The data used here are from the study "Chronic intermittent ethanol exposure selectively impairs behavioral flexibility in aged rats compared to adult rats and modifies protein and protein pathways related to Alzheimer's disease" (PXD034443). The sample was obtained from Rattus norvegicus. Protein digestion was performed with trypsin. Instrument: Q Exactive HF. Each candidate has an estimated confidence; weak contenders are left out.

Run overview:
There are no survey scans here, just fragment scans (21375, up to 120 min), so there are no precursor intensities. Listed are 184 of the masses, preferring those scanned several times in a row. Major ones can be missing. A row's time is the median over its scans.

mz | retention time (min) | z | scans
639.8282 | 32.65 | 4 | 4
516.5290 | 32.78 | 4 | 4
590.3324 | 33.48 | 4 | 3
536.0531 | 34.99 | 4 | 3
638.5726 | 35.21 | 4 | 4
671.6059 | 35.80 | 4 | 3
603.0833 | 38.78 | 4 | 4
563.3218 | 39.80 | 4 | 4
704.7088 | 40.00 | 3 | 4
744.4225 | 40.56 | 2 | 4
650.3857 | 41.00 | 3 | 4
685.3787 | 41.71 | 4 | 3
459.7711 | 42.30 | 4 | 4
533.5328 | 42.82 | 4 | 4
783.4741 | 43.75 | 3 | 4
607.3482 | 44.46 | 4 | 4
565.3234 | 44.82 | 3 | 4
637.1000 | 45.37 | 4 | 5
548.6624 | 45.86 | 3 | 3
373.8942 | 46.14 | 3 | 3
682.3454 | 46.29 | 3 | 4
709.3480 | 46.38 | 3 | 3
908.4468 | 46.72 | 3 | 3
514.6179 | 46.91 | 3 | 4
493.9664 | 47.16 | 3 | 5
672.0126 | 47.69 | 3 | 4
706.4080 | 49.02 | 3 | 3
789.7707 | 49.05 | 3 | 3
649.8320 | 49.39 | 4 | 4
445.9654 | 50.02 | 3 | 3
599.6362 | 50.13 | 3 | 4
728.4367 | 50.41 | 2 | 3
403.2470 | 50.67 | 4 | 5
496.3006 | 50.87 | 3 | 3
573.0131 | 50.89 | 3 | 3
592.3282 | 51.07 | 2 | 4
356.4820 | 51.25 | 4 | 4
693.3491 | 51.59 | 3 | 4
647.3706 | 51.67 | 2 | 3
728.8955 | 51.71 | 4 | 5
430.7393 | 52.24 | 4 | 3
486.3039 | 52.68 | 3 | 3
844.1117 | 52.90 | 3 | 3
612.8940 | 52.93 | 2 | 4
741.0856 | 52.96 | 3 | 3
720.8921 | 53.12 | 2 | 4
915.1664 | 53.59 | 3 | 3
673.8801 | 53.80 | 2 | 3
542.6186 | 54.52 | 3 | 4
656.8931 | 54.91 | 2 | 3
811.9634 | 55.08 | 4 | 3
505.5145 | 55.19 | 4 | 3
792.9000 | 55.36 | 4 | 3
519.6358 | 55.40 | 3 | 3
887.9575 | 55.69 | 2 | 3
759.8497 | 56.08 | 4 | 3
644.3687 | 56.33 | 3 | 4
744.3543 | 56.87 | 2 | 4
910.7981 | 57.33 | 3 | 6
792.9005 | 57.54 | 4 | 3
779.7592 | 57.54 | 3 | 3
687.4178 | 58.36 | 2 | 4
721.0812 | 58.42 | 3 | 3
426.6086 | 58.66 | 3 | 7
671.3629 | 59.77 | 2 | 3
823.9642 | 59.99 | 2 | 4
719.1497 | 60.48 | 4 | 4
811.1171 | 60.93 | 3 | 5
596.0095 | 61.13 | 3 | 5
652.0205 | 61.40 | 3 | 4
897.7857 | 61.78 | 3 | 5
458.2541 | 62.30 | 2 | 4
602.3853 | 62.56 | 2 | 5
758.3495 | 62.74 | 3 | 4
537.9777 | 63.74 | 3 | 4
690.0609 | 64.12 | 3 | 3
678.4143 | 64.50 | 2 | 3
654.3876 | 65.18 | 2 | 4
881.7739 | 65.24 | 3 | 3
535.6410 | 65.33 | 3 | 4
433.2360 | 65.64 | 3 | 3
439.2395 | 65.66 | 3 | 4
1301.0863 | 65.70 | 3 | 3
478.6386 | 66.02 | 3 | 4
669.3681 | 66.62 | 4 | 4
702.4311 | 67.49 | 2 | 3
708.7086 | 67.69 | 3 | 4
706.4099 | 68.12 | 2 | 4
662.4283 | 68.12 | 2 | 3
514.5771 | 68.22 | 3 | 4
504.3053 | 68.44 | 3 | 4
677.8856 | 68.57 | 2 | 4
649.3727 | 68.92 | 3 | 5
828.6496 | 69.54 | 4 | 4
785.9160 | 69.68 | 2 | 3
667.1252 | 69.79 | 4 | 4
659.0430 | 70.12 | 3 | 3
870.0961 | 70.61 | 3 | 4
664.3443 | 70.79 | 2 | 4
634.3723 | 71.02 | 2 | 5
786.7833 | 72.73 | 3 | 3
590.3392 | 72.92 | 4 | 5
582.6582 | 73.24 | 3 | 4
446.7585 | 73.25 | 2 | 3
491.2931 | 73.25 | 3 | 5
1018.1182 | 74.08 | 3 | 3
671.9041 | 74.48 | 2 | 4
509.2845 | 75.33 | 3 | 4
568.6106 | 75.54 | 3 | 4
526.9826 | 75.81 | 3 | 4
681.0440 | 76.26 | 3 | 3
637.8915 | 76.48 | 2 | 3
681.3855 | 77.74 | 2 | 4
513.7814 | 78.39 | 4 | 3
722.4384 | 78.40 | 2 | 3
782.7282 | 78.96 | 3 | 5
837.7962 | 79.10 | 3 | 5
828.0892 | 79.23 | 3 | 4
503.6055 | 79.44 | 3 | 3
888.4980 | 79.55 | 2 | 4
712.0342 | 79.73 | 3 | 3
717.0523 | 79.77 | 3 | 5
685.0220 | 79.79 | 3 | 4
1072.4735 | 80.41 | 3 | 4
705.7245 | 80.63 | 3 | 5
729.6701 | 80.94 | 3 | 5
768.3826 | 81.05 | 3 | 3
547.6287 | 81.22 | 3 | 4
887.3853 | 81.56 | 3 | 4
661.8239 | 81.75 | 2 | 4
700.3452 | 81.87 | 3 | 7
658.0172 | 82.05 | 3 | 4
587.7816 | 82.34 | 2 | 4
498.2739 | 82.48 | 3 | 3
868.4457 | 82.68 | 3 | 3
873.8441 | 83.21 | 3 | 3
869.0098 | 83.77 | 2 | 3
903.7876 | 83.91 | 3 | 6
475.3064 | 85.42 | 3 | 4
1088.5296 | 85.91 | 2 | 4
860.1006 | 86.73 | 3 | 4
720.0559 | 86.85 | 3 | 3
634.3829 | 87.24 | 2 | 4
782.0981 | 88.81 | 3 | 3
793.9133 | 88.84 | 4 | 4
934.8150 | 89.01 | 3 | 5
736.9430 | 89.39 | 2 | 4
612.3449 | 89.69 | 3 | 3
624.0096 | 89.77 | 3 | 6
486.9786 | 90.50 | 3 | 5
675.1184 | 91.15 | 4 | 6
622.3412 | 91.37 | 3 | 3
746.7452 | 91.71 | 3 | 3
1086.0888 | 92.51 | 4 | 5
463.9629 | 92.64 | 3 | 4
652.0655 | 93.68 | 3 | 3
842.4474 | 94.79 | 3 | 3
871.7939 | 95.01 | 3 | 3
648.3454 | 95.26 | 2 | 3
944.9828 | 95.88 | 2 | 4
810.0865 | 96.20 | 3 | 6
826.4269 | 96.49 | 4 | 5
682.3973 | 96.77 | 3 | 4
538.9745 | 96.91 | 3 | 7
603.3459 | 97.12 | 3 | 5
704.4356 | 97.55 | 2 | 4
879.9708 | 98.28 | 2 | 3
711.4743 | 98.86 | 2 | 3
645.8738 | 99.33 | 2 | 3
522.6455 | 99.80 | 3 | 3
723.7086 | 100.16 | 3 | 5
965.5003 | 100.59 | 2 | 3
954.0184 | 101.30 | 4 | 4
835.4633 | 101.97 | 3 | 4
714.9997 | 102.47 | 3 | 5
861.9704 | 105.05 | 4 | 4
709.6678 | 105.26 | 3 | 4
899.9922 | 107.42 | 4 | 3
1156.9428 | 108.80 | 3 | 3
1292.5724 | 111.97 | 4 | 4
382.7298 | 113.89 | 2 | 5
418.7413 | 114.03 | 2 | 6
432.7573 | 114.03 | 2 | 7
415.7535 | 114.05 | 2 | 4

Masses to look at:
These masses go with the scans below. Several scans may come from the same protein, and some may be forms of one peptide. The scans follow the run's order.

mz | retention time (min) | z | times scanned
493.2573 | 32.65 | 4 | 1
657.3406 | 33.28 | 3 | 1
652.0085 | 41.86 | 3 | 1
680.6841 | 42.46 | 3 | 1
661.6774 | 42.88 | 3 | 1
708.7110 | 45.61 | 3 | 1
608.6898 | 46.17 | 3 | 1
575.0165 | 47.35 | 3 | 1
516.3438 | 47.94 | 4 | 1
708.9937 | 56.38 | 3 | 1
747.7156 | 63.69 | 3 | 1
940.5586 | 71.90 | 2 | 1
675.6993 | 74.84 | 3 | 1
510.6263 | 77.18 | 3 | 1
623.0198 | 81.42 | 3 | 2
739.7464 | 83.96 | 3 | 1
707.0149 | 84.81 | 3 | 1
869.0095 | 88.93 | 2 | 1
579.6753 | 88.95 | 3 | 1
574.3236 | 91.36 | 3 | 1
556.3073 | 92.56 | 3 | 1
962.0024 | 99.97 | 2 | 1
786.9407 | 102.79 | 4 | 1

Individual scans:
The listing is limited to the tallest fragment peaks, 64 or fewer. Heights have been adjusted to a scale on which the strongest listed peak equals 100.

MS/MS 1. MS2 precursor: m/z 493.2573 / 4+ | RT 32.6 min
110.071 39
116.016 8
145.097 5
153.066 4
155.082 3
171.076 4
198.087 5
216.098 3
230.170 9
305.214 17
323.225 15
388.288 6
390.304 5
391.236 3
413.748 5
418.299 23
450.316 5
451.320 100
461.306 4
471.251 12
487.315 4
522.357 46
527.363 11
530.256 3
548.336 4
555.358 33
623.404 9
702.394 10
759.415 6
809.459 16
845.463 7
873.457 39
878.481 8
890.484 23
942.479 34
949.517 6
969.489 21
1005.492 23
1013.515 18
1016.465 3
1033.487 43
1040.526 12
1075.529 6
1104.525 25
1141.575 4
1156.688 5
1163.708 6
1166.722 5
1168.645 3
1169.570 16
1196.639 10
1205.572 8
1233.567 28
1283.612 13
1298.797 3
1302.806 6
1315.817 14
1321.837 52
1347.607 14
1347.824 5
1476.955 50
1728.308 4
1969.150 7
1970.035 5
Assignment: (tmtpro)-IHM(ox)GNC(cam)AENTAK(tmtpro)
P(correct): 0.99
Assignments:
| m/z | ion |
|---|---|
| 110.071 | H immonium |
| 198.087 | int. NT-H2O |
| 216.098 | int. NT |
| 305.214 | whole tag |
| 390.304 | a(1)+ |
| 418.299 | b(1)+ |
| 451.320 | y(1)+ |
| 522.357 | y(2)+ |
| 527.363 | a(2)+ |
| 555.358 | b(2)+ |
| 623.404 | y(3)+ |
| 702.394 | b(3)+ |
| 759.415 | b(4)+ |
| 809.459 | b(5)-CH4SO+ |
| 845.463 | a(5)+ |
| 873.457 | b(5)+ |
| 969.489 | b(6)-CH4SO+ |
| 1005.492 | a(6)+ |
| 1016.465 | b(6)-NH3+ |
| 1033.487 | b(6)+ |
| 1040.526 | b(7)-CH4SO+ |
| 1104.525 | b(7)+ |
| 1169.570 | b(8)-CH4SO+ |
| 1205.572 | a(8)+ |
| 1233.567 | b(8)+ |
| 1283.612 | b(9)-CH4SO+ |
| 1347.607 | b(9)+ |

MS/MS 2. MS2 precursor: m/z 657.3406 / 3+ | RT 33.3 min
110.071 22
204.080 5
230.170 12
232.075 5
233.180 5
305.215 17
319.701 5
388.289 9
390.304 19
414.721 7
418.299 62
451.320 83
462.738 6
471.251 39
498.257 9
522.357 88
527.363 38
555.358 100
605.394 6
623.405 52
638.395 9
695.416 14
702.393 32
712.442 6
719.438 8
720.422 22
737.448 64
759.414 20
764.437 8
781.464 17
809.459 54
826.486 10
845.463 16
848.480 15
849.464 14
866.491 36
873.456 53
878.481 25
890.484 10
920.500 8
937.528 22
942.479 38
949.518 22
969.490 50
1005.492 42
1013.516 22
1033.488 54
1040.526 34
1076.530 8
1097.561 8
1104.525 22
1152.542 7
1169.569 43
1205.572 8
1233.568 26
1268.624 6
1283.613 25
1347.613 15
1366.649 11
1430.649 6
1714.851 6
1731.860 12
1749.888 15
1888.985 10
The same neutral mass as scan 1, in a different charge state. Recurring here: scan 1's b(5)+, b(6)+, b(7)+, b(8)+, b(9)+, y(1)+, y(2)+ and y(3)+.
Assignment: (tmtpro)-IHM(ox)GNC(cam)AENTAK(tmtpro)
P(correct): 0.99
Assignments:
| m/z | ion |
|---|---|
| 110.071 | H immonium |
| 204.080 | int. C(cam)A-CO |
| 232.075 | int. C(cam)A |
| 305.215 | whole tag |
| 390.304 | a(1)+ |
| 418.299 | b(1)+ |
| 451.320 | y(1)+ |
| 522.357 | y(2)+ |
| 527.363 | a(2)+ |
| 555.358 | b(2)+ |
| 605.394 | y(3)-H2O+ |
| 623.405 | y(3)+ |
| 638.395 | b(3)-CH4SO+ |
| 695.416 | b(4)-CH4SO+ |
| 702.393 | b(3)+ |
| 719.438 | y(4)-H2O+ |
| 720.422 | y(4)-NH3+ |
| 737.448 | y(4)+ |
| 759.414 | b(4)+ |
| 809.459 | b(5)-CH4SO+ |
| 845.463 | a(5)+ |
| 848.480 | y(5)-H2O+ |
| 849.464 | y(5)-NH3+ |
| 866.491 | y(5)+ |
| 873.456 | b(5)+ |
| 920.500 | y(6)-NH3+ |
| 937.528 | y(6)+ |
| 969.490 | b(6)-CH4SO+ |
| 1005.492 | a(6)+ |
| 1033.488 | b(6)+ |
| 1040.526 | b(7)-CH4SO+ |
| 1076.530 | a(7)+ |
| 1097.561 | y(7)+ |
| 1104.525 | b(7)+ |
| 1169.569 | b(8)-CH4SO+ |
| 1205.572 | a(8)+ |
| 1233.568 | b(8)+ |
| 1268.624 | y(9)+ |
| 1283.613 | b(9)-CH4SO+ |
| 1347.613 | b(9)+ |
| 1430.649 | b(10)-H2O+ |

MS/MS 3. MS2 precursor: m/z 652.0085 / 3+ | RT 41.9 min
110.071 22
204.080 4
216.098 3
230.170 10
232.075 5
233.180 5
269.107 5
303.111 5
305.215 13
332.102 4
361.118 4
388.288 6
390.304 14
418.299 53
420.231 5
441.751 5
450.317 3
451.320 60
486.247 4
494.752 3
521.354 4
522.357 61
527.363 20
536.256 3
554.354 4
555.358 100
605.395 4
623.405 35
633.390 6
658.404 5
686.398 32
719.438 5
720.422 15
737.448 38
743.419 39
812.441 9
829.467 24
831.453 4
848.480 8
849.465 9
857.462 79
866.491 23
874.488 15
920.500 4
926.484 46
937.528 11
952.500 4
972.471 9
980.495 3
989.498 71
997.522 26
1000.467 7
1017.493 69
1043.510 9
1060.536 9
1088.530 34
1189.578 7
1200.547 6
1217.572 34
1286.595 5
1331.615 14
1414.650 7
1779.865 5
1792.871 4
Relative to scan 2, the neutral mass is about 16.00 Da lighter. Shared peaks include that scan's b(1)+, b(2)+, y(1)+, y(2)+, y(3)+, y(4)+, y(5)+ and y(6)+. Moved by the same mass: scan 2's b(3)+ to 686.398, b(4)+ to 743.419, b(5)+ to 857.462, b(6)+ to 1017.493, b(7)+ to 1088.530.
Assignment: (tmtpro)-IHMGNC(cam)AENTAK(tmtpro)
P(correct): 0.99
Assignments:
| m/z | ion |
|---|---|
| 110.071 | H immonium |
| 204.080 | int. C(cam)A-CO |
| 216.098 | int. NT |
| 232.075 | int. C(cam)A |
| 269.107 | int. HM |
| 303.111 | int. MGN |
| 305.215 | whole tag |
| 332.102 | int. GNC(cam) |
| 361.118 | int. C(cam)AE |
| 390.304 | a(1)+ |
| 418.299 | b(1)+ |
| 420.231 | b(5)-H2O++ |
| 451.320 | y(1)+ |
| 522.357 | y(2)+ |
| 527.363 | a(2)+ |
| 536.256 | b(7)-NH3++ |
| 555.358 | b(2)+ |
| 605.395 | y(3)-H2O+ |
| 623.405 | y(3)+ |
| 658.404 | a(3)+ |
| 686.398 | b(3)+ |
| 719.438 | y(4)-H2O+ |
| 720.422 | y(4)-NH3+ |
| 737.448 | y(4)+ |
| 743.419 | b(4)+ |
| 829.467 | a(5)+ |
| 848.480 | y(5)-H2O+ |
| 849.465 | y(5)-NH3+ |
| 857.462 | b(5)+ |
| 866.491 | y(5)+ |
| 920.500 | y(6)-NH3+ |
| 937.528 | y(6)+ |
| 989.498 | a(6)+ |
| 1000.467 | b(6)-NH3+ |
| 1017.493 | b(6)+ |
| 1060.536 | a(7)+ |
| 1088.530 | b(7)+ |
| 1189.578 | a(8)+ |
| 1200.547 | b(8)-NH3+ |
| 1217.572 | b(8)+ |
| 1331.615 | b(9)+ |
| 1414.650 | b(10)-H2O+ |

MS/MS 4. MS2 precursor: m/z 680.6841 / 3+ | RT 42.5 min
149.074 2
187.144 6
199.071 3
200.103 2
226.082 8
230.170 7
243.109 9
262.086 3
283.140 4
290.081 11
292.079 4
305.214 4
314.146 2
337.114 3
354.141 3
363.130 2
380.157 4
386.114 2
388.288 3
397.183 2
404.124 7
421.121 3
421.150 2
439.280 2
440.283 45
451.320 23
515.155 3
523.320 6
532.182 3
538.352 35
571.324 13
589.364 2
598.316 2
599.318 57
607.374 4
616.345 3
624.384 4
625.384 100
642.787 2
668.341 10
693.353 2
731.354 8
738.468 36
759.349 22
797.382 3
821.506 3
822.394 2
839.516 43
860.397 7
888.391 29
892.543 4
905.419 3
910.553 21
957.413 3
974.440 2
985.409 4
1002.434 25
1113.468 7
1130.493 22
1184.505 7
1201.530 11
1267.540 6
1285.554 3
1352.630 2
Assignment: (tmtpro)-YMC(cam)ENQATISSK(tmtpro)
P(correct): 0.99
Assignments:
| m/z | ion |
|---|---|
| 200.103 | int. QA |
| 243.109 | int. NQ |
| 262.086 | int. C(cam)E-CO |
| 290.081 | int. C(cam)E |
| 292.079 | int. MC(cam) |
| 305.214 | whole tag |
| 314.146 | int. NQA |
| 386.114 | int. C(cam)EN-H2O |
| 404.124 | int. C(cam)EN |
| 421.121 | int. MC(cam)E |
| 440.283 | a(1)+ |
| 451.320 | y(1)+ |
| 532.182 | int. C(cam)ENQ |
| 538.352 | y(2)+ |
| 571.324 | a(2)+ |
| 599.318 | b(2)+ |
| 607.374 | y(3)-H2O+ |
| 625.384 | y(3)+ |
| 731.354 | a(3)+ |
| 738.468 | y(4)+ |
| 759.349 | b(3)+ |
| 821.506 | y(5)-H2O+ |
| 839.516 | y(5)+ |
| 860.397 | a(4)+ |
| 888.391 | b(4)+ |
| 892.543 | y(6)-H2O+ |
| 910.553 | y(6)+ |
| 974.440 | a(5)+ |
| 985.409 | b(5)-NH3+ |
| 1002.434 | b(5)+ |
| 1113.468 | b(6)-NH3+ |
| 1130.493 | b(6)+ |
| 1184.505 | b(7)-NH3+ |
| 1201.530 | b(7)+ |
| 1285.554 | b(8)-NH3+ |

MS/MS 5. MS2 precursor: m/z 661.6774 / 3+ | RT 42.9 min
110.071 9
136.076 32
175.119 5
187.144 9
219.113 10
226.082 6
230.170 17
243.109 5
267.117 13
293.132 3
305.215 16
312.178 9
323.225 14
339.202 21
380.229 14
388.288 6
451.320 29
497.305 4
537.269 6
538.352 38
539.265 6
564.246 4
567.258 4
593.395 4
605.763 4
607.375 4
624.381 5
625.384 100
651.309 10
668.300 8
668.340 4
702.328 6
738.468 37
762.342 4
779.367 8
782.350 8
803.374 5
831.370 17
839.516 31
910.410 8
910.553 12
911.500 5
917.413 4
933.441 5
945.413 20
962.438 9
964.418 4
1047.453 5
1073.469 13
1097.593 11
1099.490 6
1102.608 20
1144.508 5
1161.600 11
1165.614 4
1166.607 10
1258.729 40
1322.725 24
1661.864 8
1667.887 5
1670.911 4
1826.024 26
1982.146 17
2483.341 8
Compared with scan 4, this peptide measures about 57.02 Da lighter. Recurring here: scan 4's y(1)+, y(2)+, y(3)+, y(4)+, y(5)+ and y(6)+. Moved by the same mass: that scan's b(3)+ to 702.328, b(4)+ to 831.370, b(5)+ to 945.413, b(6)+ to 1073.469, b(7)+ to 1144.508.
Assignment: (tmtpro)-YMCENQATISSK(tmtpro)
P(correct): 0.99
Assignments:
| m/z | ion |
|---|---|
| 136.076 | Y immonium |
| 243.109 | int. NQ |
| 305.215 | whole tag |
| 451.320 | y(1)+ |
| 538.352 | y(2)+ |
| 607.375 | y(3)-H2O+ |
| 625.384 | y(3)+ |
| 702.328 | b(3)+ |
| 738.468 | y(4)+ |
| 803.374 | a(4)+ |
| 831.370 | b(4)+ |
| 839.516 | y(5)+ |
| 910.553 | y(6)+ |
| 917.413 | a(5)+ |
| 945.413 | b(5)+ |
| 1073.469 | b(6)+ |
| 1144.508 | b(7)+ |

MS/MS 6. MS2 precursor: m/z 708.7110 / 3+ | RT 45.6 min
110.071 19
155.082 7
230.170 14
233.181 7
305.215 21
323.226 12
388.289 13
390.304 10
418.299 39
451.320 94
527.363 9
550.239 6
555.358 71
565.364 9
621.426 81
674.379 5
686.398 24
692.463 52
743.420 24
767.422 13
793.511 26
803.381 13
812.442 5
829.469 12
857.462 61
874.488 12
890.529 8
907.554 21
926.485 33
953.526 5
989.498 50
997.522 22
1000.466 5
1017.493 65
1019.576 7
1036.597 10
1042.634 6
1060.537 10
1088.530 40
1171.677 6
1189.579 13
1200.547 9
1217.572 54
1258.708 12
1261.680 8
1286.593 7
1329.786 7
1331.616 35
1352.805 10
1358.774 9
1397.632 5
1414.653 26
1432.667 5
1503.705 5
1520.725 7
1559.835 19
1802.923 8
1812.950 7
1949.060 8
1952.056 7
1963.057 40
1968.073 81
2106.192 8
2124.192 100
Against scan 3, the neutral mass is about 170.11 Da heavier. Shared peaks include that scan's b(3)+, b(4)+, b(5)+, b(6)+, b(7)+, b(8)+, b(9)+ and y(1)+. Moved by the same mass: scan 3's y(2)+ to 692.463 (y(3)+ here), y(3)+ to 793.511 (y(4)+ here), y(4)+ to 907.554 (y(5)+ here), y(5)+ to 1036.597 (y(6)+ here).
Assignment: (tmtpro)-IHMGNC(cam)AENTAK(ac)K(tmtpro)
P(correct): 0.90
Assignments:
| m/z | ion |
|---|---|
| 110.071 | H immonium |
| 305.215 | whole tag |
| 390.304 | a(1)+ |
| 418.299 | b(1)+ |
| 451.320 | y(1)+ |
| 527.363 | a(2)+ |
| 555.358 | b(2)+ |
| 621.426 | y(2)+ |
| 686.398 | b(3)+ |
| 692.463 | y(3)+ |
| 743.420 | b(4)+ |
| 793.511 | y(4)+ |
| 829.469 | a(5)+ |
| 857.462 | b(5)+ |
| 890.529 | y(5)-NH3+ |
| 907.554 | y(5)+ |
| 989.498 | a(6)+ |
| 1000.466 | b(6)-NH3+ |
| 1017.493 | b(6)+ |
| 1019.576 | y(6)-NH3+ |
| 1036.597 | y(6)+ |
| 1060.537 | a(7)+ |
| 1088.530 | b(7)+ |
| 1189.579 | a(8)+ |
| 1200.547 | b(8)-NH3+ |
| 1217.572 | b(8)+ |
| 1331.616 | b(9)+ |
| 1414.653 | b(10)-H2O+ |
| 1432.667 | b(10)+ |
| 1503.705 | b(11)+ |

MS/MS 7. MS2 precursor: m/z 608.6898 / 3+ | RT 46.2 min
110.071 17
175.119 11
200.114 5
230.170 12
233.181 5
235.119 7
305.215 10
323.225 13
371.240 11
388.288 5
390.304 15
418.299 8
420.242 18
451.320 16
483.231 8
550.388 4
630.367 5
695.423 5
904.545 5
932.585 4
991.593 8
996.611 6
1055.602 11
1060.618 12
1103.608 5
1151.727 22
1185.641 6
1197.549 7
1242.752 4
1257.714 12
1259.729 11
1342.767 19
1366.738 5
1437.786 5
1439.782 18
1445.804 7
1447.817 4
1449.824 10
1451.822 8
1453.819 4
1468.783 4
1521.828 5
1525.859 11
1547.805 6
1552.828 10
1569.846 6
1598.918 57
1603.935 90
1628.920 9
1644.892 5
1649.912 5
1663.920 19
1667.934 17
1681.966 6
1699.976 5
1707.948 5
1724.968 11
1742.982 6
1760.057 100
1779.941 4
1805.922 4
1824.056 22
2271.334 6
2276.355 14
Assignment: (tmtpro)-IM(ox)PTEK(tmtpro)EPVR
P(correct): 0.90
Assignments:
| m/z | ion |
|---|---|
| 175.119 | y(1)+ |
| 305.215 | whole tag |
| 371.240 | y(3)+ |
| 390.304 | a(1)+ |
| 418.299 | b(1)+ |
| 630.367 | y(8)++ |
| 932.585 | y(5)+ |
| 1259.729 | y(8)+ |
| 1342.767 | y(9)-CH4SO+ |
| 1453.819 | b(7)+ |
| 1824.056 | parent+ |

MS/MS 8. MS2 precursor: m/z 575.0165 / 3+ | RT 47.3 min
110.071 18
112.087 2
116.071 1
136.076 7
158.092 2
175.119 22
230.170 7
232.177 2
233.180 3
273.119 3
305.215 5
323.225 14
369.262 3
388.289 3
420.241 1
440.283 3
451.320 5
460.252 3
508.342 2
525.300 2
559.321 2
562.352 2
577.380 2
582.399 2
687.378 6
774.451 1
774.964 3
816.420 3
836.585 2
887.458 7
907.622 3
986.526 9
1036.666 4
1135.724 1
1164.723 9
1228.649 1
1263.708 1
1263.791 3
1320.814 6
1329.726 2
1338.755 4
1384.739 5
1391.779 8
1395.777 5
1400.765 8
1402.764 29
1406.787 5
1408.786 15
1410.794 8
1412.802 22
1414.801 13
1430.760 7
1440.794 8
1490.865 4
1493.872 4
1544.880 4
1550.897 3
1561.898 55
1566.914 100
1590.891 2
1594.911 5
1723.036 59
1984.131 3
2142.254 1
Assignment: (tmtpro)-K(tmtpro)VAEQVGIDR
P(correct): 0.99
Assignments:
| m/z | ion |
|---|---|
| 112.087 | R-NH3 immonium |
| 158.092 | y(1)-NH3+ |
| 175.119 | y(1)+ |
| 273.119 | y(2)-NH3+ |
| 305.215 | whole tag |
| 369.262 | b(1)++ |
| 460.252 | y(4)+ |
| 559.321 | y(5)+ |
| 687.378 | y(6)+ |
| 774.964 | b(9)++ |
| 816.420 | y(7)+ |
| 836.585 | b(2)+ |
| 887.458 | y(8)+ |
| 907.622 | b(3)+ |
| 986.526 | y(9)+ |
| 1036.666 | b(4)+ |
| 1164.723 | b(5)+ |
| 1263.791 | b(6)+ |
| 1320.814 | b(7)+ |
| 1723.036 | parent+ |

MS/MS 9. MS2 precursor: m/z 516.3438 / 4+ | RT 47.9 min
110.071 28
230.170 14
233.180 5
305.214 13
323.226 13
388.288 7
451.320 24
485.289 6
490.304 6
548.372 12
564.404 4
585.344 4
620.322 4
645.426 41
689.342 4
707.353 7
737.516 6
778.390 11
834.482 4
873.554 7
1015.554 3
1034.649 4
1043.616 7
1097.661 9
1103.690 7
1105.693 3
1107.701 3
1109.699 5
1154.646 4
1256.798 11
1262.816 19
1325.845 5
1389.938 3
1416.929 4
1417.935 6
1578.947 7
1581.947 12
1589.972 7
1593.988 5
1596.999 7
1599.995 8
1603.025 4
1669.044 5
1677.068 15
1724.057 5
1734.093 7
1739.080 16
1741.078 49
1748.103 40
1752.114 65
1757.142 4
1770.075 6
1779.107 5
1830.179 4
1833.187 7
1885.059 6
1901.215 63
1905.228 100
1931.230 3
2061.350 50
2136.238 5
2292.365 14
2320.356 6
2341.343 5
Assignment: (tmtpro)-K(tmtpro)FTK(tmtpro)PPK(tmtpro)
P(correct): 0.90
Assignments:
| m/z | ion |
|---|---|
| 305.214 | whole tag |
| 451.320 | y(1)+ |
| 548.372 | y(2)+ |
| 645.426 | y(3)+ |
| 737.516 | b(1)+ |
| 1325.845 | y(6)+ |
| 1389.938 | a(4)+ |
| 1417.935 | b(4)+ |

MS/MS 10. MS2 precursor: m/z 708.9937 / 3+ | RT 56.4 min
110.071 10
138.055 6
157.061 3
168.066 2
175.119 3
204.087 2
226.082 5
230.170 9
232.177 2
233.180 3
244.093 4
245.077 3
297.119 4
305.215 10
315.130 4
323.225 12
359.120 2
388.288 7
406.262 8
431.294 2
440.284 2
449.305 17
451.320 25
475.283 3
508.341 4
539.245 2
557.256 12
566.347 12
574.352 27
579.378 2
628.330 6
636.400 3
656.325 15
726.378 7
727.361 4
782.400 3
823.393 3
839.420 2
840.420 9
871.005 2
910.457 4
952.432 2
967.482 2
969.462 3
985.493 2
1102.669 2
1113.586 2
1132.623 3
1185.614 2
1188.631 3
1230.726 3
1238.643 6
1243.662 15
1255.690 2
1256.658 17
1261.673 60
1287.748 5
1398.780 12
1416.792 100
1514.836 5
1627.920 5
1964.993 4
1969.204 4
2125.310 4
Assignment: (tmtpro)-TC(triox)VADENAENC(cam)DK(tmtpro)
P(correct): 0.90
Assignments:
| m/z | ion |
|---|---|
| 297.119 | int. ENA-H2O |
| 305.215 | whole tag |
| 315.130 | int. ENA |
| 359.120 | int. DEN |
| 406.262 | b(1)+ |
| 451.320 | y(1)+ |
| 539.245 | b(2)-H2O+ |
| 557.256 | b(2)+ |
| 566.347 | y(2)+ |
| 628.330 | a(3)+ |
| 656.325 | b(3)+ |
| 726.378 | y(3)+ |
| 727.361 | b(4)+ |
| 823.393 | y(4)-NH3+ |
| 840.420 | y(4)+ |
| 952.432 | y(5)-NH3+ |
| 969.462 | y(5)+ |

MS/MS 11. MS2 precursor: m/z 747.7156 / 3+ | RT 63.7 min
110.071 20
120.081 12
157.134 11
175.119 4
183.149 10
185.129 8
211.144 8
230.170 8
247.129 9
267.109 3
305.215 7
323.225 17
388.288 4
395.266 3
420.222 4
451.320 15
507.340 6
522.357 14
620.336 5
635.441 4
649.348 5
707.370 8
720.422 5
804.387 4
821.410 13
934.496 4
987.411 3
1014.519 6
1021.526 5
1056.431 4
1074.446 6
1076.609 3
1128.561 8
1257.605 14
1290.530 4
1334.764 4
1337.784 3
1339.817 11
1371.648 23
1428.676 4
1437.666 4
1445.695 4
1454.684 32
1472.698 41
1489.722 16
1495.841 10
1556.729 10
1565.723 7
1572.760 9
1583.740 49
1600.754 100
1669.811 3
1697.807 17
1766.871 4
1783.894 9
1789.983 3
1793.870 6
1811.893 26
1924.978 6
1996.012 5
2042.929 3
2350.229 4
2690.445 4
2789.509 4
Assignment: HEEK(tmtpro)GENENTQPLLALD
P(correct): 0.99
Assignments:
| m/z | ion |
|---|---|
| 110.071 | H immonium |
| 157.134 | int. LA-CO |
| 183.149 | int. PL-CO |
| 185.129 | int. LA |
| 211.144 | int. PL |
| 247.129 | y(2)+ |
| 267.109 | b(2)+ |
| 305.215 | whole tag |
| 395.266 | int. PLLA |
| 1014.519 | b(6)+ |
| 1128.561 | b(7)+ |
| 1257.605 | b(8)+ |
| 1371.648 | b(9)+ |
| 1454.684 | b(10)-H2O+ |
| 1472.698 | b(10)+ |
| 1572.760 | a(11)+ |
| 1583.740 | b(11)-NH3+ |
| 1600.754 | b(11)+ |
| 1669.811 | a(12)+ |
| 1697.807 | b(12)+ |
| 1793.870 | b(13)-NH3+ |

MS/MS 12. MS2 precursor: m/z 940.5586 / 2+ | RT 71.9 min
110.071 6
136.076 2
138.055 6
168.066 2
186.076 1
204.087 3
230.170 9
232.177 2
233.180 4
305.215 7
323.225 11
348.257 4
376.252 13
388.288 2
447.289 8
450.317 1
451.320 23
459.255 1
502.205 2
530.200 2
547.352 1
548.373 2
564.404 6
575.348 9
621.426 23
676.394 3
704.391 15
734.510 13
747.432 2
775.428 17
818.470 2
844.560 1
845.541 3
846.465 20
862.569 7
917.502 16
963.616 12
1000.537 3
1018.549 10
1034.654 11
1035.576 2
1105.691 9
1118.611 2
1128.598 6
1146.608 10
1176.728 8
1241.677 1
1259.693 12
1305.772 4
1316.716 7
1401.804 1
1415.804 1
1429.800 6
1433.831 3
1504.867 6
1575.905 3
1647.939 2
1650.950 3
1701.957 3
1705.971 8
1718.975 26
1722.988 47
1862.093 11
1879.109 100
Assignment: (tmtpro)-AAQEAAATQLGLK(tmtpro)
P(correct): 0.99
Assignments:
| m/z | ion |
|---|---|
| 305.215 | whole tag |
| 348.257 | a(1)+ |
| 376.252 | b(1)+ |
| 447.289 | b(2)+ |
| 451.320 | y(1)+ |
| 547.352 | a(3)+ |
| 564.404 | y(2)+ |
| 575.348 | b(3)+ |
| 621.426 | y(3)+ |
| 676.394 | a(4)+ |
| 704.391 | b(4)+ |
| 734.510 | y(4)+ |
| 747.432 | a(5)+ |
| 775.428 | b(5)+ |
| 818.470 | a(6)+ |
| 845.541 | y(5)-NH3+ |
| 846.465 | b(6)+ |
| 862.569 | y(5)+ |
| 917.502 | b(7)+ |
| 963.616 | y(6)+ |
| 1000.537 | b(8)-H2O+ |
| 1018.549 | b(8)+ |
| 1034.654 | y(7)+ |
| 1105.691 | y(8)+ |
| 1118.611 | a(9)+ |
| 1128.598 | b(9)-H2O+ |
| 1146.608 | b(9)+ |
| 1176.728 | y(9)+ |
| 1241.677 | b(10)-H2O+ |
| 1259.693 | b(10)+ |
| 1305.772 | y(10)+ |
| 1316.716 | b(11)+ |
| 1401.804 | a(12)+ |
| 1429.800 | b(12)+ |
| 1433.831 | y(11)+ |
| 1504.867 | y(12)+ |

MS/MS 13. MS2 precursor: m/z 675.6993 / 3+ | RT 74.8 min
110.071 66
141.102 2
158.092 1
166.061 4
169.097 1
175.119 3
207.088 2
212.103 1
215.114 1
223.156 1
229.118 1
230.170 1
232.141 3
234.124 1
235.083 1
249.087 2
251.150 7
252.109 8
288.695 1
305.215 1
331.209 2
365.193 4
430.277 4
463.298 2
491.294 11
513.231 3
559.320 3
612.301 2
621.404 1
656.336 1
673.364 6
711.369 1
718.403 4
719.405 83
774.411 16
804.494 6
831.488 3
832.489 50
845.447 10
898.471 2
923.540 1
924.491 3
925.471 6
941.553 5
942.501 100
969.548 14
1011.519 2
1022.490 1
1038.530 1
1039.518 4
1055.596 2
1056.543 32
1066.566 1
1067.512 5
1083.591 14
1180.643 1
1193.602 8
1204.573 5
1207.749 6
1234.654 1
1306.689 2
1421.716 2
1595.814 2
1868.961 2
Assignment: (tmtpro)-WIDIHNPATNEVVGR
P(correct): 0.99
Assignments:
| m/z | ion |
|---|---|
| 110.071 | H immonium |
| 141.102 | int. PA-CO |
| 158.092 | y(1)-NH3+ |
| 169.097 | int. PA |
| 175.119 | y(1)+ |
| 212.103 | int. NP |
| 215.114 | y(2)-NH3+ |
| 223.156 | int. IH-CO |
| 229.118 | int. ID |
| 232.141 | y(2)+ |
| 251.150 | int. IH |
| 252.109 | int. HN |
| 305.215 | whole tag |
| 331.209 | y(3)+ |
| 365.193 | int. IHN |
| 430.277 | y(4)+ |
| 463.298 | a(1)+ |
| 491.294 | b(1)+ |
| 513.231 | int. PATNE |
| 559.320 | y(5)+ |
| 612.301 | int. PATNEV |
| 656.336 | y(6)-NH3+ |
| 673.364 | y(6)+ |
| 719.405 | b(3)+ |
| 774.411 | y(7)+ |
| 804.494 | a(4)+ |
| 832.489 | b(4)+ |
| 845.447 | y(8)+ |
| 924.491 | y(9)-H2O+ |
| 925.471 | y(9)-NH3+ |
| 941.553 | a(5)+ |
| 942.501 | y(9)+ |
| 969.548 | b(5)+ |
| 1038.530 | y(10)-H2O+ |
| 1039.518 | y(10)-NH3+ |
| 1055.596 | a(6)+ |
| 1056.543 | y(10)+ |
| 1066.566 | b(6)-NH3+ |
| 1083.591 | b(6)+ |
| 1180.643 | b(7)+ |
| 1193.602 | y(11)+ |
| 1234.654 | b(8)-NH3+ |
| 1306.689 | y(12)+ |
| 1421.716 | y(13)+ |
| 1595.814 | b(11)+ |

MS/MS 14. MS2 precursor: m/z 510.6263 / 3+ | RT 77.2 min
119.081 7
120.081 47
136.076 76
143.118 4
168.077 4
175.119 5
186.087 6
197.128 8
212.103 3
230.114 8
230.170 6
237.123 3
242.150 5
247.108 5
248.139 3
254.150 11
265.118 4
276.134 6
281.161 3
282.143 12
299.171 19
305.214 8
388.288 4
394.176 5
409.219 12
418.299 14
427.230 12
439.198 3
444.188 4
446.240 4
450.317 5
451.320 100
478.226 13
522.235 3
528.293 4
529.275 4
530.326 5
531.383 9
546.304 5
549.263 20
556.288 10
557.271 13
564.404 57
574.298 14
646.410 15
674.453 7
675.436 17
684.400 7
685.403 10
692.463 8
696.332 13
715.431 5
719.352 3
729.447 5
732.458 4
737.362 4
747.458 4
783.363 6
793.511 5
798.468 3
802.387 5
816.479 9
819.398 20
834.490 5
Assignment: QGIQFYTQLK(tmtpro)
P(correct): 0.99
Assignments:
| m/z | ion |
|---|---|
| 120.081 | F immonium |
| 136.076 | Y immonium |
| 168.077 | b(2)-H2O+ |
| 186.087 | b(2)+ |
| 212.103 | int. TQ-H2O |
| 230.114 | int. TQ |
| 237.123 | int. YT-CO |
| 242.150 | int. IQ |
| 247.108 | int. YT-H2O |
| 248.139 | int. QF-CO |
| 265.118 | int. YT |
| 276.134 | int. QF |
| 281.161 | b(3)-H2O+ |
| 282.143 | b(3)-NH3+ |
| 299.171 | b(3)+ |
| 305.214 | whole tag |
| 409.219 | b(4)-H2O+ |
| 427.230 | b(4)+ |
| 439.198 | int. QFY |
| 446.240 | int. GIQF |
| 451.320 | y(1)+ |
| 546.304 | a(5)+ |
| 556.288 | b(5)-H2O+ |
| 557.271 | b(5)-NH3+ |
| 564.404 | y(2)+ |
| 574.298 | b(5)+ |
| 674.453 | y(3)-H2O+ |
| 675.436 | y(3)-NH3+ |
| 692.463 | y(3)+ |
| 719.352 | b(6)-H2O+ |
| 737.362 | b(6)+ |
| 793.511 | y(4)+ |

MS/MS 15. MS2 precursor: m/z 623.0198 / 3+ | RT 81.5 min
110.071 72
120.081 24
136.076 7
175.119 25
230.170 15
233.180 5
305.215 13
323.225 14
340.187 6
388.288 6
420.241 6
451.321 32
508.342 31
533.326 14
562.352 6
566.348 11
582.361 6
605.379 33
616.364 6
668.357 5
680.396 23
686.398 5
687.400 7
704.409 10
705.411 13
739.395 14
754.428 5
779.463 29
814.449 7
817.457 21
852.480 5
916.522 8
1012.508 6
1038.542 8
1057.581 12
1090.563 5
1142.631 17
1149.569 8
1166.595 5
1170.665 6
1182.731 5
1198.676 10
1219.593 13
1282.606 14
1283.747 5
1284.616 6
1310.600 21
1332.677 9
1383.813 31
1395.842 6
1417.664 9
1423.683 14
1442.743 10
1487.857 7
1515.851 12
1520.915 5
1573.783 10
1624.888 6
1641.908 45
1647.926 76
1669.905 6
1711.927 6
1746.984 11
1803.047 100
Assignment: (tmtpro)-DM(ox)IITRPDIGFLR
P(correct): 0.90
Assignments:
| m/z | ion |
|---|---|
| 120.081 | F immonium |
| 175.119 | y(1)+ |
| 305.215 | whole tag |
| 420.241 | b(1)+ |
| 605.379 | y(5)+ |
| 616.364 | b(3)-CH4SO+ |
| 817.457 | y(7)+ |
| 1057.581 | y(9)-NH3+ |
| 1170.665 | y(10)-NH3+ |
| 1198.676 | b(8)-CH4SO+ |
| 1283.747 | y(11)-NH3+ |
| 1383.813 | y(12)-CH4SO+ |
| 1515.851 | b(11)-CH4SO+ |

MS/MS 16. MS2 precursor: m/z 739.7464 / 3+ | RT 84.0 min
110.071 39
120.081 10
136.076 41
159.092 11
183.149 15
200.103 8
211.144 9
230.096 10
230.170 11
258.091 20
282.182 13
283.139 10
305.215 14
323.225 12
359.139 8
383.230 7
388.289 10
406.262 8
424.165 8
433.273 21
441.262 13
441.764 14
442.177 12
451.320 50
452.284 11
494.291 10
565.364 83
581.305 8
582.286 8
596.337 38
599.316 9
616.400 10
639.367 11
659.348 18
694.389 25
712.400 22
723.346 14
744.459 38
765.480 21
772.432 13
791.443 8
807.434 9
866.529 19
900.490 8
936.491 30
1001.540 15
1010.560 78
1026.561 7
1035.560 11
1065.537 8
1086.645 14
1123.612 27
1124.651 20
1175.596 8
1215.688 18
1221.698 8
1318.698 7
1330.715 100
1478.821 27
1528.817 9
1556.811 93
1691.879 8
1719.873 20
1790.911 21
Assignment: QATLGAGLPIATPC(cam)TTVNK(tmtpro)
P(correct): 0.99
Assignments:
| m/z | ion |
|---|---|
| 200.103 | b(2)+ |
| 282.182 | int. PIA |
| 283.139 | b(3)-H2O+ |
| 305.215 | whole tag |
| 359.139 | int. TPC(cam) |
| 383.230 | int. PIAT |
| 451.320 | y(1)+ |
| 565.364 | y(2)+ |
| 581.305 | b(7)-H2O+ |
| 582.286 | b(7)-NH3+ |
| 599.316 | b(7)+ |
| 694.389 | b(8)-H2O+ |
| 712.400 | b(8)+ |
| 765.480 | y(4)+ |
| 791.443 | b(9)-H2O+ |
| 866.529 | y(5)+ |
| 1026.561 | y(6)+ |
| 1123.612 | y(7)+ |

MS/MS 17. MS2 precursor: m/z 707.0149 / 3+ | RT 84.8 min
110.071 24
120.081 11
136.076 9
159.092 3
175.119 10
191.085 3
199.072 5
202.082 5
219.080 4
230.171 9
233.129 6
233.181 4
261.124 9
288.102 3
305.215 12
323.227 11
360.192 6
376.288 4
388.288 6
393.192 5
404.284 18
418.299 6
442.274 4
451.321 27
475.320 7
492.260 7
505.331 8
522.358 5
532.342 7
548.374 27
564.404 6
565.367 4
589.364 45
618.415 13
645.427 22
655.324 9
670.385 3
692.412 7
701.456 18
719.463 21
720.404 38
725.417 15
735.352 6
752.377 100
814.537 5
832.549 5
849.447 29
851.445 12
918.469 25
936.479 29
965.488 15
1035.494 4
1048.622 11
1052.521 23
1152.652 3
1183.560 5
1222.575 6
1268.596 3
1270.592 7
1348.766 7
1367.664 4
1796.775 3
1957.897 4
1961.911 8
Assignment: (tmtpro)-VAGGMESMSNVPYVMSR
P(correct): 0.99
Assignments:
| m/z | ion |
|---|---|
| 136.076 | Y immonium |
| 175.119 | y(1)+ |
| 191.085 | int. SM-CO |
| 202.082 | int. SN |
| 219.080 | int. SM |
| 233.129 | int. PY-CO |
| 261.124 | int. PY |
| 305.215 | whole tag |
| 360.192 | int. VPY |
| 376.288 | a(1)+ |
| 393.192 | y(3)+ |
| 404.284 | b(1)+ |
| 475.320 | b(2)+ |
| 492.260 | y(4)+ |
| 532.342 | b(3)+ |
| 589.364 | b(4)+ |
| 655.324 | y(5)+ |
| 692.412 | a(5)+ |
| 720.404 | b(5)+ |
| 735.352 | y(6)-NH3+ |
| 752.377 | y(6)+ |
| 849.447 | b(6)+ |
| 851.445 | y(7)+ |
| 918.469 | b(7)-H2O+ |
| 936.479 | b(7)+ |
| 965.488 | y(8)+ |
| 1035.494 | y(9)-NH3+ |
| 1052.521 | y(9)+ |
| 1183.560 | y(10)+ |
| 1268.596 | b(10)+ |
| 1270.592 | y(11)+ |
| 1367.664 | b(11)+ |

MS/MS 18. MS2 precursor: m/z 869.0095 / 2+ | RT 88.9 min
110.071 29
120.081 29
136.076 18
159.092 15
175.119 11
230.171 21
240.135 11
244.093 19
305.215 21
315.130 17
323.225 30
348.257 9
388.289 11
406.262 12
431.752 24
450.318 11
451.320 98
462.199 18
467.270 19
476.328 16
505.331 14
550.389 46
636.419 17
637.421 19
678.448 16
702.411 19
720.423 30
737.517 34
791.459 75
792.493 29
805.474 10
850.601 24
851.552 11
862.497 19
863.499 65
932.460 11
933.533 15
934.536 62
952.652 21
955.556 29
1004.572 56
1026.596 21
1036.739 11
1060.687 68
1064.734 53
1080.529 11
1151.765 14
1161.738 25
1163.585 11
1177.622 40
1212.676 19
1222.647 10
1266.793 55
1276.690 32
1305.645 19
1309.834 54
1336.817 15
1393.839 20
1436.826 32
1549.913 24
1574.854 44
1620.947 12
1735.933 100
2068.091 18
Assignment: FANEITPITISVK(tmtpro)
P(correct): 0.75
Assignments:
| m/z | ion |
|---|---|
| 120.081 | F immonium |
| 305.215 | whole tag |
| 451.320 | y(1)+ |
| 462.199 | b(4)+ |
| 550.389 | y(2)+ |
| 637.421 | y(3)+ |
| 851.552 | y(5)+ |

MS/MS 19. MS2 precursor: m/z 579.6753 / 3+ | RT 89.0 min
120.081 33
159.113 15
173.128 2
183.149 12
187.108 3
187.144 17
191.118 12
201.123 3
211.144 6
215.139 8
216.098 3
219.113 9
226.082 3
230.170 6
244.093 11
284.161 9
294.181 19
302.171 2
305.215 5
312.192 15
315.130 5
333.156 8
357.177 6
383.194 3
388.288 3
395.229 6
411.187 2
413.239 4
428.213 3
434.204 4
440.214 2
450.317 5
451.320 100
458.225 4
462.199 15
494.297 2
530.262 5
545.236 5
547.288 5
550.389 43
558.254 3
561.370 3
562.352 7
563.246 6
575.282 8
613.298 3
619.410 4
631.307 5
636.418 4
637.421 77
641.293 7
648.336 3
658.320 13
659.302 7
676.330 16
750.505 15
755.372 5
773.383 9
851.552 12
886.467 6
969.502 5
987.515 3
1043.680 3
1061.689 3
Assignment: FANEITPITISVK(tmtpro)
P(correct): 0.99
Assignments:
| m/z | ion |
|---|---|
| 120.081 | F immonium |
| 159.113 | int. SV-CO |
| 173.128 | int. IS-CO |
| 183.149 | int. PI-CO |
| 187.108 | int. SV |
| 187.144 | int. IT-CO |
| 191.118 | a(2)+ |
| 201.123 | int. IS |
| 211.144 | int. PI |
| 215.139 | int. IT |
| 216.098 | int. NE-CO |
| 219.113 | b(2)+ |
| 226.082 | int. NE-H2O |
| 244.093 | int. NE |
| 284.161 | int. TIS-H2O |
| 294.181 | int. ITP-H2O |
| 302.171 | int. TIS |
| 305.215 | whole tag |
| 312.192 | int. ITP |
| 315.130 | int. ANE |
| 333.156 | b(3)+ |
| 357.177 | int. NEI |
| 413.239 | int. TPIT |
| 428.213 | int. ANEI |
| 434.204 | a(4)+ |
| 451.320 | y(1)+ |
| 458.225 | int. NEIT |
| 462.199 | b(4)+ |
| 547.288 | a(5)+ |
| 550.389 | y(2)+ |
| 558.254 | b(5)-NH3+ |
| 575.282 | b(5)+ |
| 619.410 | y(3)-H2O+ |
| 637.421 | y(3)+ |
| 648.336 | a(6)+ |
| 658.320 | b(6)-H2O+ |
| 659.302 | b(6)-NH3+ |
| 676.330 | b(6)+ |
| 750.505 | y(4)+ |
| 755.372 | b(7)-H2O+ |
| 773.383 | b(7)+ |
| 851.552 | y(5)+ |
| 886.467 | b(8)+ |
| 969.502 | b(9)-H2O+ |
| 987.515 | b(9)+ |
| 1043.680 | y(7)-H2O+ |
| 1061.689 | y(7)+ |

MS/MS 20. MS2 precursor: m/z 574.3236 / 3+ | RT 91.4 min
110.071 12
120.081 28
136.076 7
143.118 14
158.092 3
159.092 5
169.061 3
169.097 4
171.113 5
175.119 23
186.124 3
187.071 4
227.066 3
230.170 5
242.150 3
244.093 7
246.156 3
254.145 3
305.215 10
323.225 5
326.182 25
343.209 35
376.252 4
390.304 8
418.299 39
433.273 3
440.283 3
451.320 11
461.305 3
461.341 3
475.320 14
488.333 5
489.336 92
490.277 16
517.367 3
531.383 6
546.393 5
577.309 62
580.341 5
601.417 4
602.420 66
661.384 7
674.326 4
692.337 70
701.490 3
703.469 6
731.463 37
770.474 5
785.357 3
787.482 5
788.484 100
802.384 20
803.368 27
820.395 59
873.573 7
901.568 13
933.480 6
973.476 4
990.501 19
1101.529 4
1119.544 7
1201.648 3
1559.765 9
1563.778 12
Assignment: (tmtpro)-LAIEGLQDSFPAR
P(correct): 0.99
Assignments:
| m/z | ion |
|---|---|
| 120.081 | F immonium |
| 143.118 | int. GL-CO |
| 158.092 | y(1)-NH3+ |
| 169.061 | int. EG-H2O |
| 169.097 | int. PA |
| 171.113 | int. GL |
| 175.119 | y(1)+ |
| 187.071 | int. EG |
| 242.150 | int. LQ |
| 244.093 | int. QD |
| 246.156 | y(2)+ |
| 305.215 | whole tag |
| 326.182 | y(3)-NH3+ |
| 343.209 | y(3)+ |
| 390.304 | a(1)+ |
| 418.299 | b(1)+ |
| 461.341 | a(2)+ |
| 489.336 | b(2)+ |
| 490.277 | y(4)+ |
| 577.309 | y(5)+ |
| 602.420 | b(3)+ |
| 674.326 | y(6)-H2O+ |
| 692.337 | y(6)+ |
| 703.469 | a(4)+ |
| 731.463 | b(4)+ |
| 770.474 | b(5)-H2O+ |
| 788.484 | b(5)+ |
| 802.384 | y(7)-H2O+ |
| 803.368 | y(7)-NH3+ |
| 820.395 | y(7)+ |
| 873.573 | a(6)+ |
| 901.568 | b(6)+ |
| 933.480 | y(8)+ |
| 973.476 | y(9)-NH3+ |
| 990.501 | y(9)+ |
| 1101.529 | y(10)-H2O+ |
| 1119.544 | y(10)+ |

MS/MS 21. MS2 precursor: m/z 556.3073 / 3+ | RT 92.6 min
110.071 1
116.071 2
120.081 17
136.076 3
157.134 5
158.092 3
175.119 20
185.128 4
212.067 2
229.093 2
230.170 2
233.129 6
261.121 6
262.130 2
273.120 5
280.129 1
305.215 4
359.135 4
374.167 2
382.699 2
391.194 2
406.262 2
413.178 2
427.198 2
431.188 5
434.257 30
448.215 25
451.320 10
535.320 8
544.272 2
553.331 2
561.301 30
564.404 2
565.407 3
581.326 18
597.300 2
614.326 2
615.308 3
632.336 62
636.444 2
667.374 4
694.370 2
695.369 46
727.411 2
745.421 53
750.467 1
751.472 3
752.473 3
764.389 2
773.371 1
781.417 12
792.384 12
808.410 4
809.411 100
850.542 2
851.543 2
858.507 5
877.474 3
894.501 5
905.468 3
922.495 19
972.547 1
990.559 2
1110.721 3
Assignment: (tmtpro)-EFNNLLALGTDR
P(correct): 0.99
Assignments:
| m/z | ion |
|---|---|
| 120.081 | F immonium |
| 157.134 | int. LA-CO |
| 158.092 | y(1)-NH3+ |
| 175.119 | y(1)+ |
| 185.128 | int. LA |
| 229.093 | int. NN |
| 273.120 | y(2)-NH3+ |
| 305.215 | whole tag |
| 374.167 | y(3)-NH3+ |
| 391.194 | y(3)+ |
| 406.262 | a(1)+ |
| 431.188 | y(4)-NH3+ |
| 434.257 | b(1)+ |
| 448.215 | y(4)+ |
| 544.272 | y(5)-NH3+ |
| 553.331 | a(2)+ |
| 561.301 | y(5)+ |
| 581.326 | b(2)+ |
| 614.326 | y(6)-H2O+ |
| 615.308 | y(6)-NH3+ |
| 632.336 | y(6)+ |
| 667.374 | a(3)+ |
| 695.369 | b(3)+ |
| 727.411 | y(7)-H2O+ |
| 745.421 | y(7)+ |
| 781.417 | a(4)+ |
| 792.384 | b(4)-NH3+ |
| 809.411 | b(4)+ |
| 858.507 | y(8)+ |
| 894.501 | a(5)+ |
| 905.468 | b(5)-NH3+ |
| 922.495 | b(5)+ |
| 972.547 | y(9)+ |

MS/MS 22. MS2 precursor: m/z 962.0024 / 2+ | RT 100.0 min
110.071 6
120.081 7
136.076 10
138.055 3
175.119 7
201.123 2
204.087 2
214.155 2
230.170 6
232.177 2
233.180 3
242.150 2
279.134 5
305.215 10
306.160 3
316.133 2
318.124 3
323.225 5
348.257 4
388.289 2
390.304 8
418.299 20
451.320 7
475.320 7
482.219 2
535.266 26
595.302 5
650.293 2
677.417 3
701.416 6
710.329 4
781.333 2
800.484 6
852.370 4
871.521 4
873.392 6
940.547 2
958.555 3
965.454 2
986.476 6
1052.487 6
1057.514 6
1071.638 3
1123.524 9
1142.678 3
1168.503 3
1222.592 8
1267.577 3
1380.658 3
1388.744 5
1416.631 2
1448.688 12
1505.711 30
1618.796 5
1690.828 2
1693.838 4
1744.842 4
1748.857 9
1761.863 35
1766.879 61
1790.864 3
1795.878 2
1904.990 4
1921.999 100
Assignment: (tmtpro)-LGPEVASLAMDSLC(cam)R
P(correct): 0.99
Assignments:
| m/z | ion |
|---|---|
| 175.119 | y(1)+ |
| 305.215 | whole tag |
| 318.124 | y(2)-NH3+ |
| 390.304 | a(1)+ |
| 418.299 | b(1)+ |
| 475.320 | b(2)+ |
| 535.266 | y(4)+ |
| 650.293 | y(5)+ |
| 701.416 | b(4)+ |
| 781.333 | y(6)+ |
| 800.484 | b(5)+ |
| 852.370 | y(7)+ |
| 871.521 | b(6)+ |
| 940.547 | b(7)-H2O+ |
| 958.555 | b(7)+ |
| 965.454 | y(8)+ |
| 1052.487 | y(9)+ |
| 1071.638 | b(8)+ |
| 1123.524 | y(10)+ |
| 1142.678 | b(9)+ |
| 1222.592 | y(11)+ |
| 1388.744 | b(11)+ |
| 1448.688 | y(13)+ |
| 1505.711 | y(14)+ |

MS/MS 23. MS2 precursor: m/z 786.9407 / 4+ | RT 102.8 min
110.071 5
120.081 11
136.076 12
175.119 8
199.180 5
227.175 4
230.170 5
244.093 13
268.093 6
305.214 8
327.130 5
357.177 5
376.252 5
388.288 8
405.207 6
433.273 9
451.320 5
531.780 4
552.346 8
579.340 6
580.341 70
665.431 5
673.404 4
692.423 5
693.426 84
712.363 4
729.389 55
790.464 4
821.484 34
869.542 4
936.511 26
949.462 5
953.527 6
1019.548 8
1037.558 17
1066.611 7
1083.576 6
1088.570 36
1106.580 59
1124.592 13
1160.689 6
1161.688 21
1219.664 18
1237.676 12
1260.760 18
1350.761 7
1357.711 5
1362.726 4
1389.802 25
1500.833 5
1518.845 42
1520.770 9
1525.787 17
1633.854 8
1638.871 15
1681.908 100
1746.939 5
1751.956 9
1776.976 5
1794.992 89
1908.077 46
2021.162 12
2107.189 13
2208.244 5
Assignment: (tmtpro)-AGFIQDTSLILYEEVK(tmtpro)PNLTER
P(correct): 0.99
Assignments:
| m/z | ion |
|---|---|
| 120.081 | F immonium |
| 136.076 | Y immonium |
| 175.119 | y(1)+ |
| 199.180 | int. LI-CO |
| 227.175 | int. LI |
| 244.093 | int. QD |
| 305.214 | whole tag |
| 357.177 | int. IQD |
| 376.252 | b(1)+ |
| 405.207 | y(3)+ |
| 433.273 | b(2)+ |
| 552.346 | a(3)+ |
| 580.341 | b(3)+ |
| 665.431 | a(4)+ |
| 693.426 | b(4)+ |
| 712.363 | y(6)-NH3+ |
| 729.389 | y(6)+ |
| 790.464 | int. EEVK(tmtpro) |
| 821.484 | b(5)+ |
| 936.511 | b(6)+ |
| 1019.548 | b(7)-H2O+ |
| 1037.558 | b(7)+ |
| 1106.580 | b(8)-H2O+ |
| 1124.592 | b(8)+ |
| 1161.688 | y(7)+ |
| 1219.664 | b(9)-H2O+ |
| 1237.676 | b(9)+ |
| 1260.760 | y(8)+ |
| 1350.761 | b(10)+ |
| 1389.802 | y(9)+ |
| 1500.833 | y(10)-H2O+ |
| 1518.845 | y(10)+ |
| 1681.908 | y(11)+ |
| 1776.976 | y(12)-H2O+ |
| 1794.992 | y(12)+ |
| 1908.077 | y(13)+ |
| 2021.162 | y(14)+ |

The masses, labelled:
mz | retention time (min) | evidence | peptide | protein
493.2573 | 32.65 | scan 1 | (tmtpro)-IHM(ox)GNC(cam)AENTAK(tmtpro) | Acat1
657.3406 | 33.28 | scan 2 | (tmtpro)-IHM(ox)GNC(cam)AENTAK(tmtpro) | Acat1
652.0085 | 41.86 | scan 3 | (tmtpro)-IHMGNC(cam)AENTAK(tmtpro) | Acat1
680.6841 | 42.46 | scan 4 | (tmtpro)-YMC(cam)ENQATISSK(tmtpro) | Alb
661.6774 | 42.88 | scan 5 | (tmtpro)-YMCENQATISSK(tmtpro) | Alb
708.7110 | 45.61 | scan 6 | (tmtpro)-IHMGNC(cam)AENTAK(ac)K(tmtpro) | Acat1
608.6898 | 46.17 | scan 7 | (tmtpro)-IM(ox)PTEK(tmtpro)EPVR | Slc38a3
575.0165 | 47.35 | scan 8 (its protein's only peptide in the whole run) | (tmtpro)-K(tmtpro)VAEQVGIDR | Picalm (rests on one peptide)
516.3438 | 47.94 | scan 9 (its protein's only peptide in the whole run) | (tmtpro)-K(tmtpro)FTK(tmtpro)PPK(tmtpro) | Sanbr (rests on one peptide)
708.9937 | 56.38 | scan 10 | (tmtpro)-TC(triox)VADENAENC(cam)DK(tmtpro) | Alb
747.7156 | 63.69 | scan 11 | HEEK(tmtpro)GENENTQPLLALD | Clvs1
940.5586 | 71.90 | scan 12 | (tmtpro)-AAQEAAATQLGLK(tmtpro) | Ppox
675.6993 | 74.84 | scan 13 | (tmtpro)-WIDIHNPATNEVVGR | Aldh6a1
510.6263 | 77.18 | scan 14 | QGIQFYTQLK(tmtpro) | Aldh6a1
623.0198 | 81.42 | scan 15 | (tmtpro)-DM(ox)IITRPDIGFLR | Clvs1
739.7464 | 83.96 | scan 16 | QATLGAGLPIATPC(cam)TTVNK(tmtpro) | Acat1
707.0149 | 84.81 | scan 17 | (tmtpro)-VAGGMESMSNVPYVMSR | Acat1
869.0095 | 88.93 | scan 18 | FANEITPITISVK(tmtpro) (uncertain) | Acat1, if the peptide is right
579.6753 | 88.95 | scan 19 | FANEITPITISVK(tmtpro) | Acat1
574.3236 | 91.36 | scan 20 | (tmtpro)-LAIEGLQDSFPAR | Clvs1 (or a close relative)
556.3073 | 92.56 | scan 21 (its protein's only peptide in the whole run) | (tmtpro)-EFNNLLALGTDR | Ppfia4 (rests on one peptide)
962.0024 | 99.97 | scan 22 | (tmtpro)-LGPEVASLAMDSLC(cam)R | Ppox
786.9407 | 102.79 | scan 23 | (tmtpro)-AGFIQDTSLILYEEVK(tmtpro)PNLTER | Usp7

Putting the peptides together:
- Scans 1, 2, 3, 6, 16, 17 and 19: 5 peptides of Acetyl-CoA acetyltransferase, mitochondrial (Acat1, P17764). These scans cover residues 103-121, 146-162, 188-200 and 228-240 of its 424 residues. Scan 18 may belong here too.
- Scans 4, 5 and 10: 2 peptides of Albumin (Alb, P02770). These scans cover residues 76-88 and 287-298 of its 608 residues.
- Scans 11, 15 and 20: 3 peptides of Clavesin-1 (Clvs1, A6JFQ6). These scans cover residues 58-70, 204-216 and 338-354 of its 354 residues. 1 of the peptides could also come from a close relative.
- Scans 12 and 22: 2 peptides of Amine oxidase (Ppox, D3ZVN7). These scans cover residues 165-179 and 403-415 of its 488 residues.
- Scans 13 and 14: 2 peptides of Methylmalonate-semialdehyde/malonate-semialdehyde dehydrogenase [acylating], mitochondrial (Aldh6a1, Q02253). These scans cover residues 56-70 and 501-510 of its 535 residues.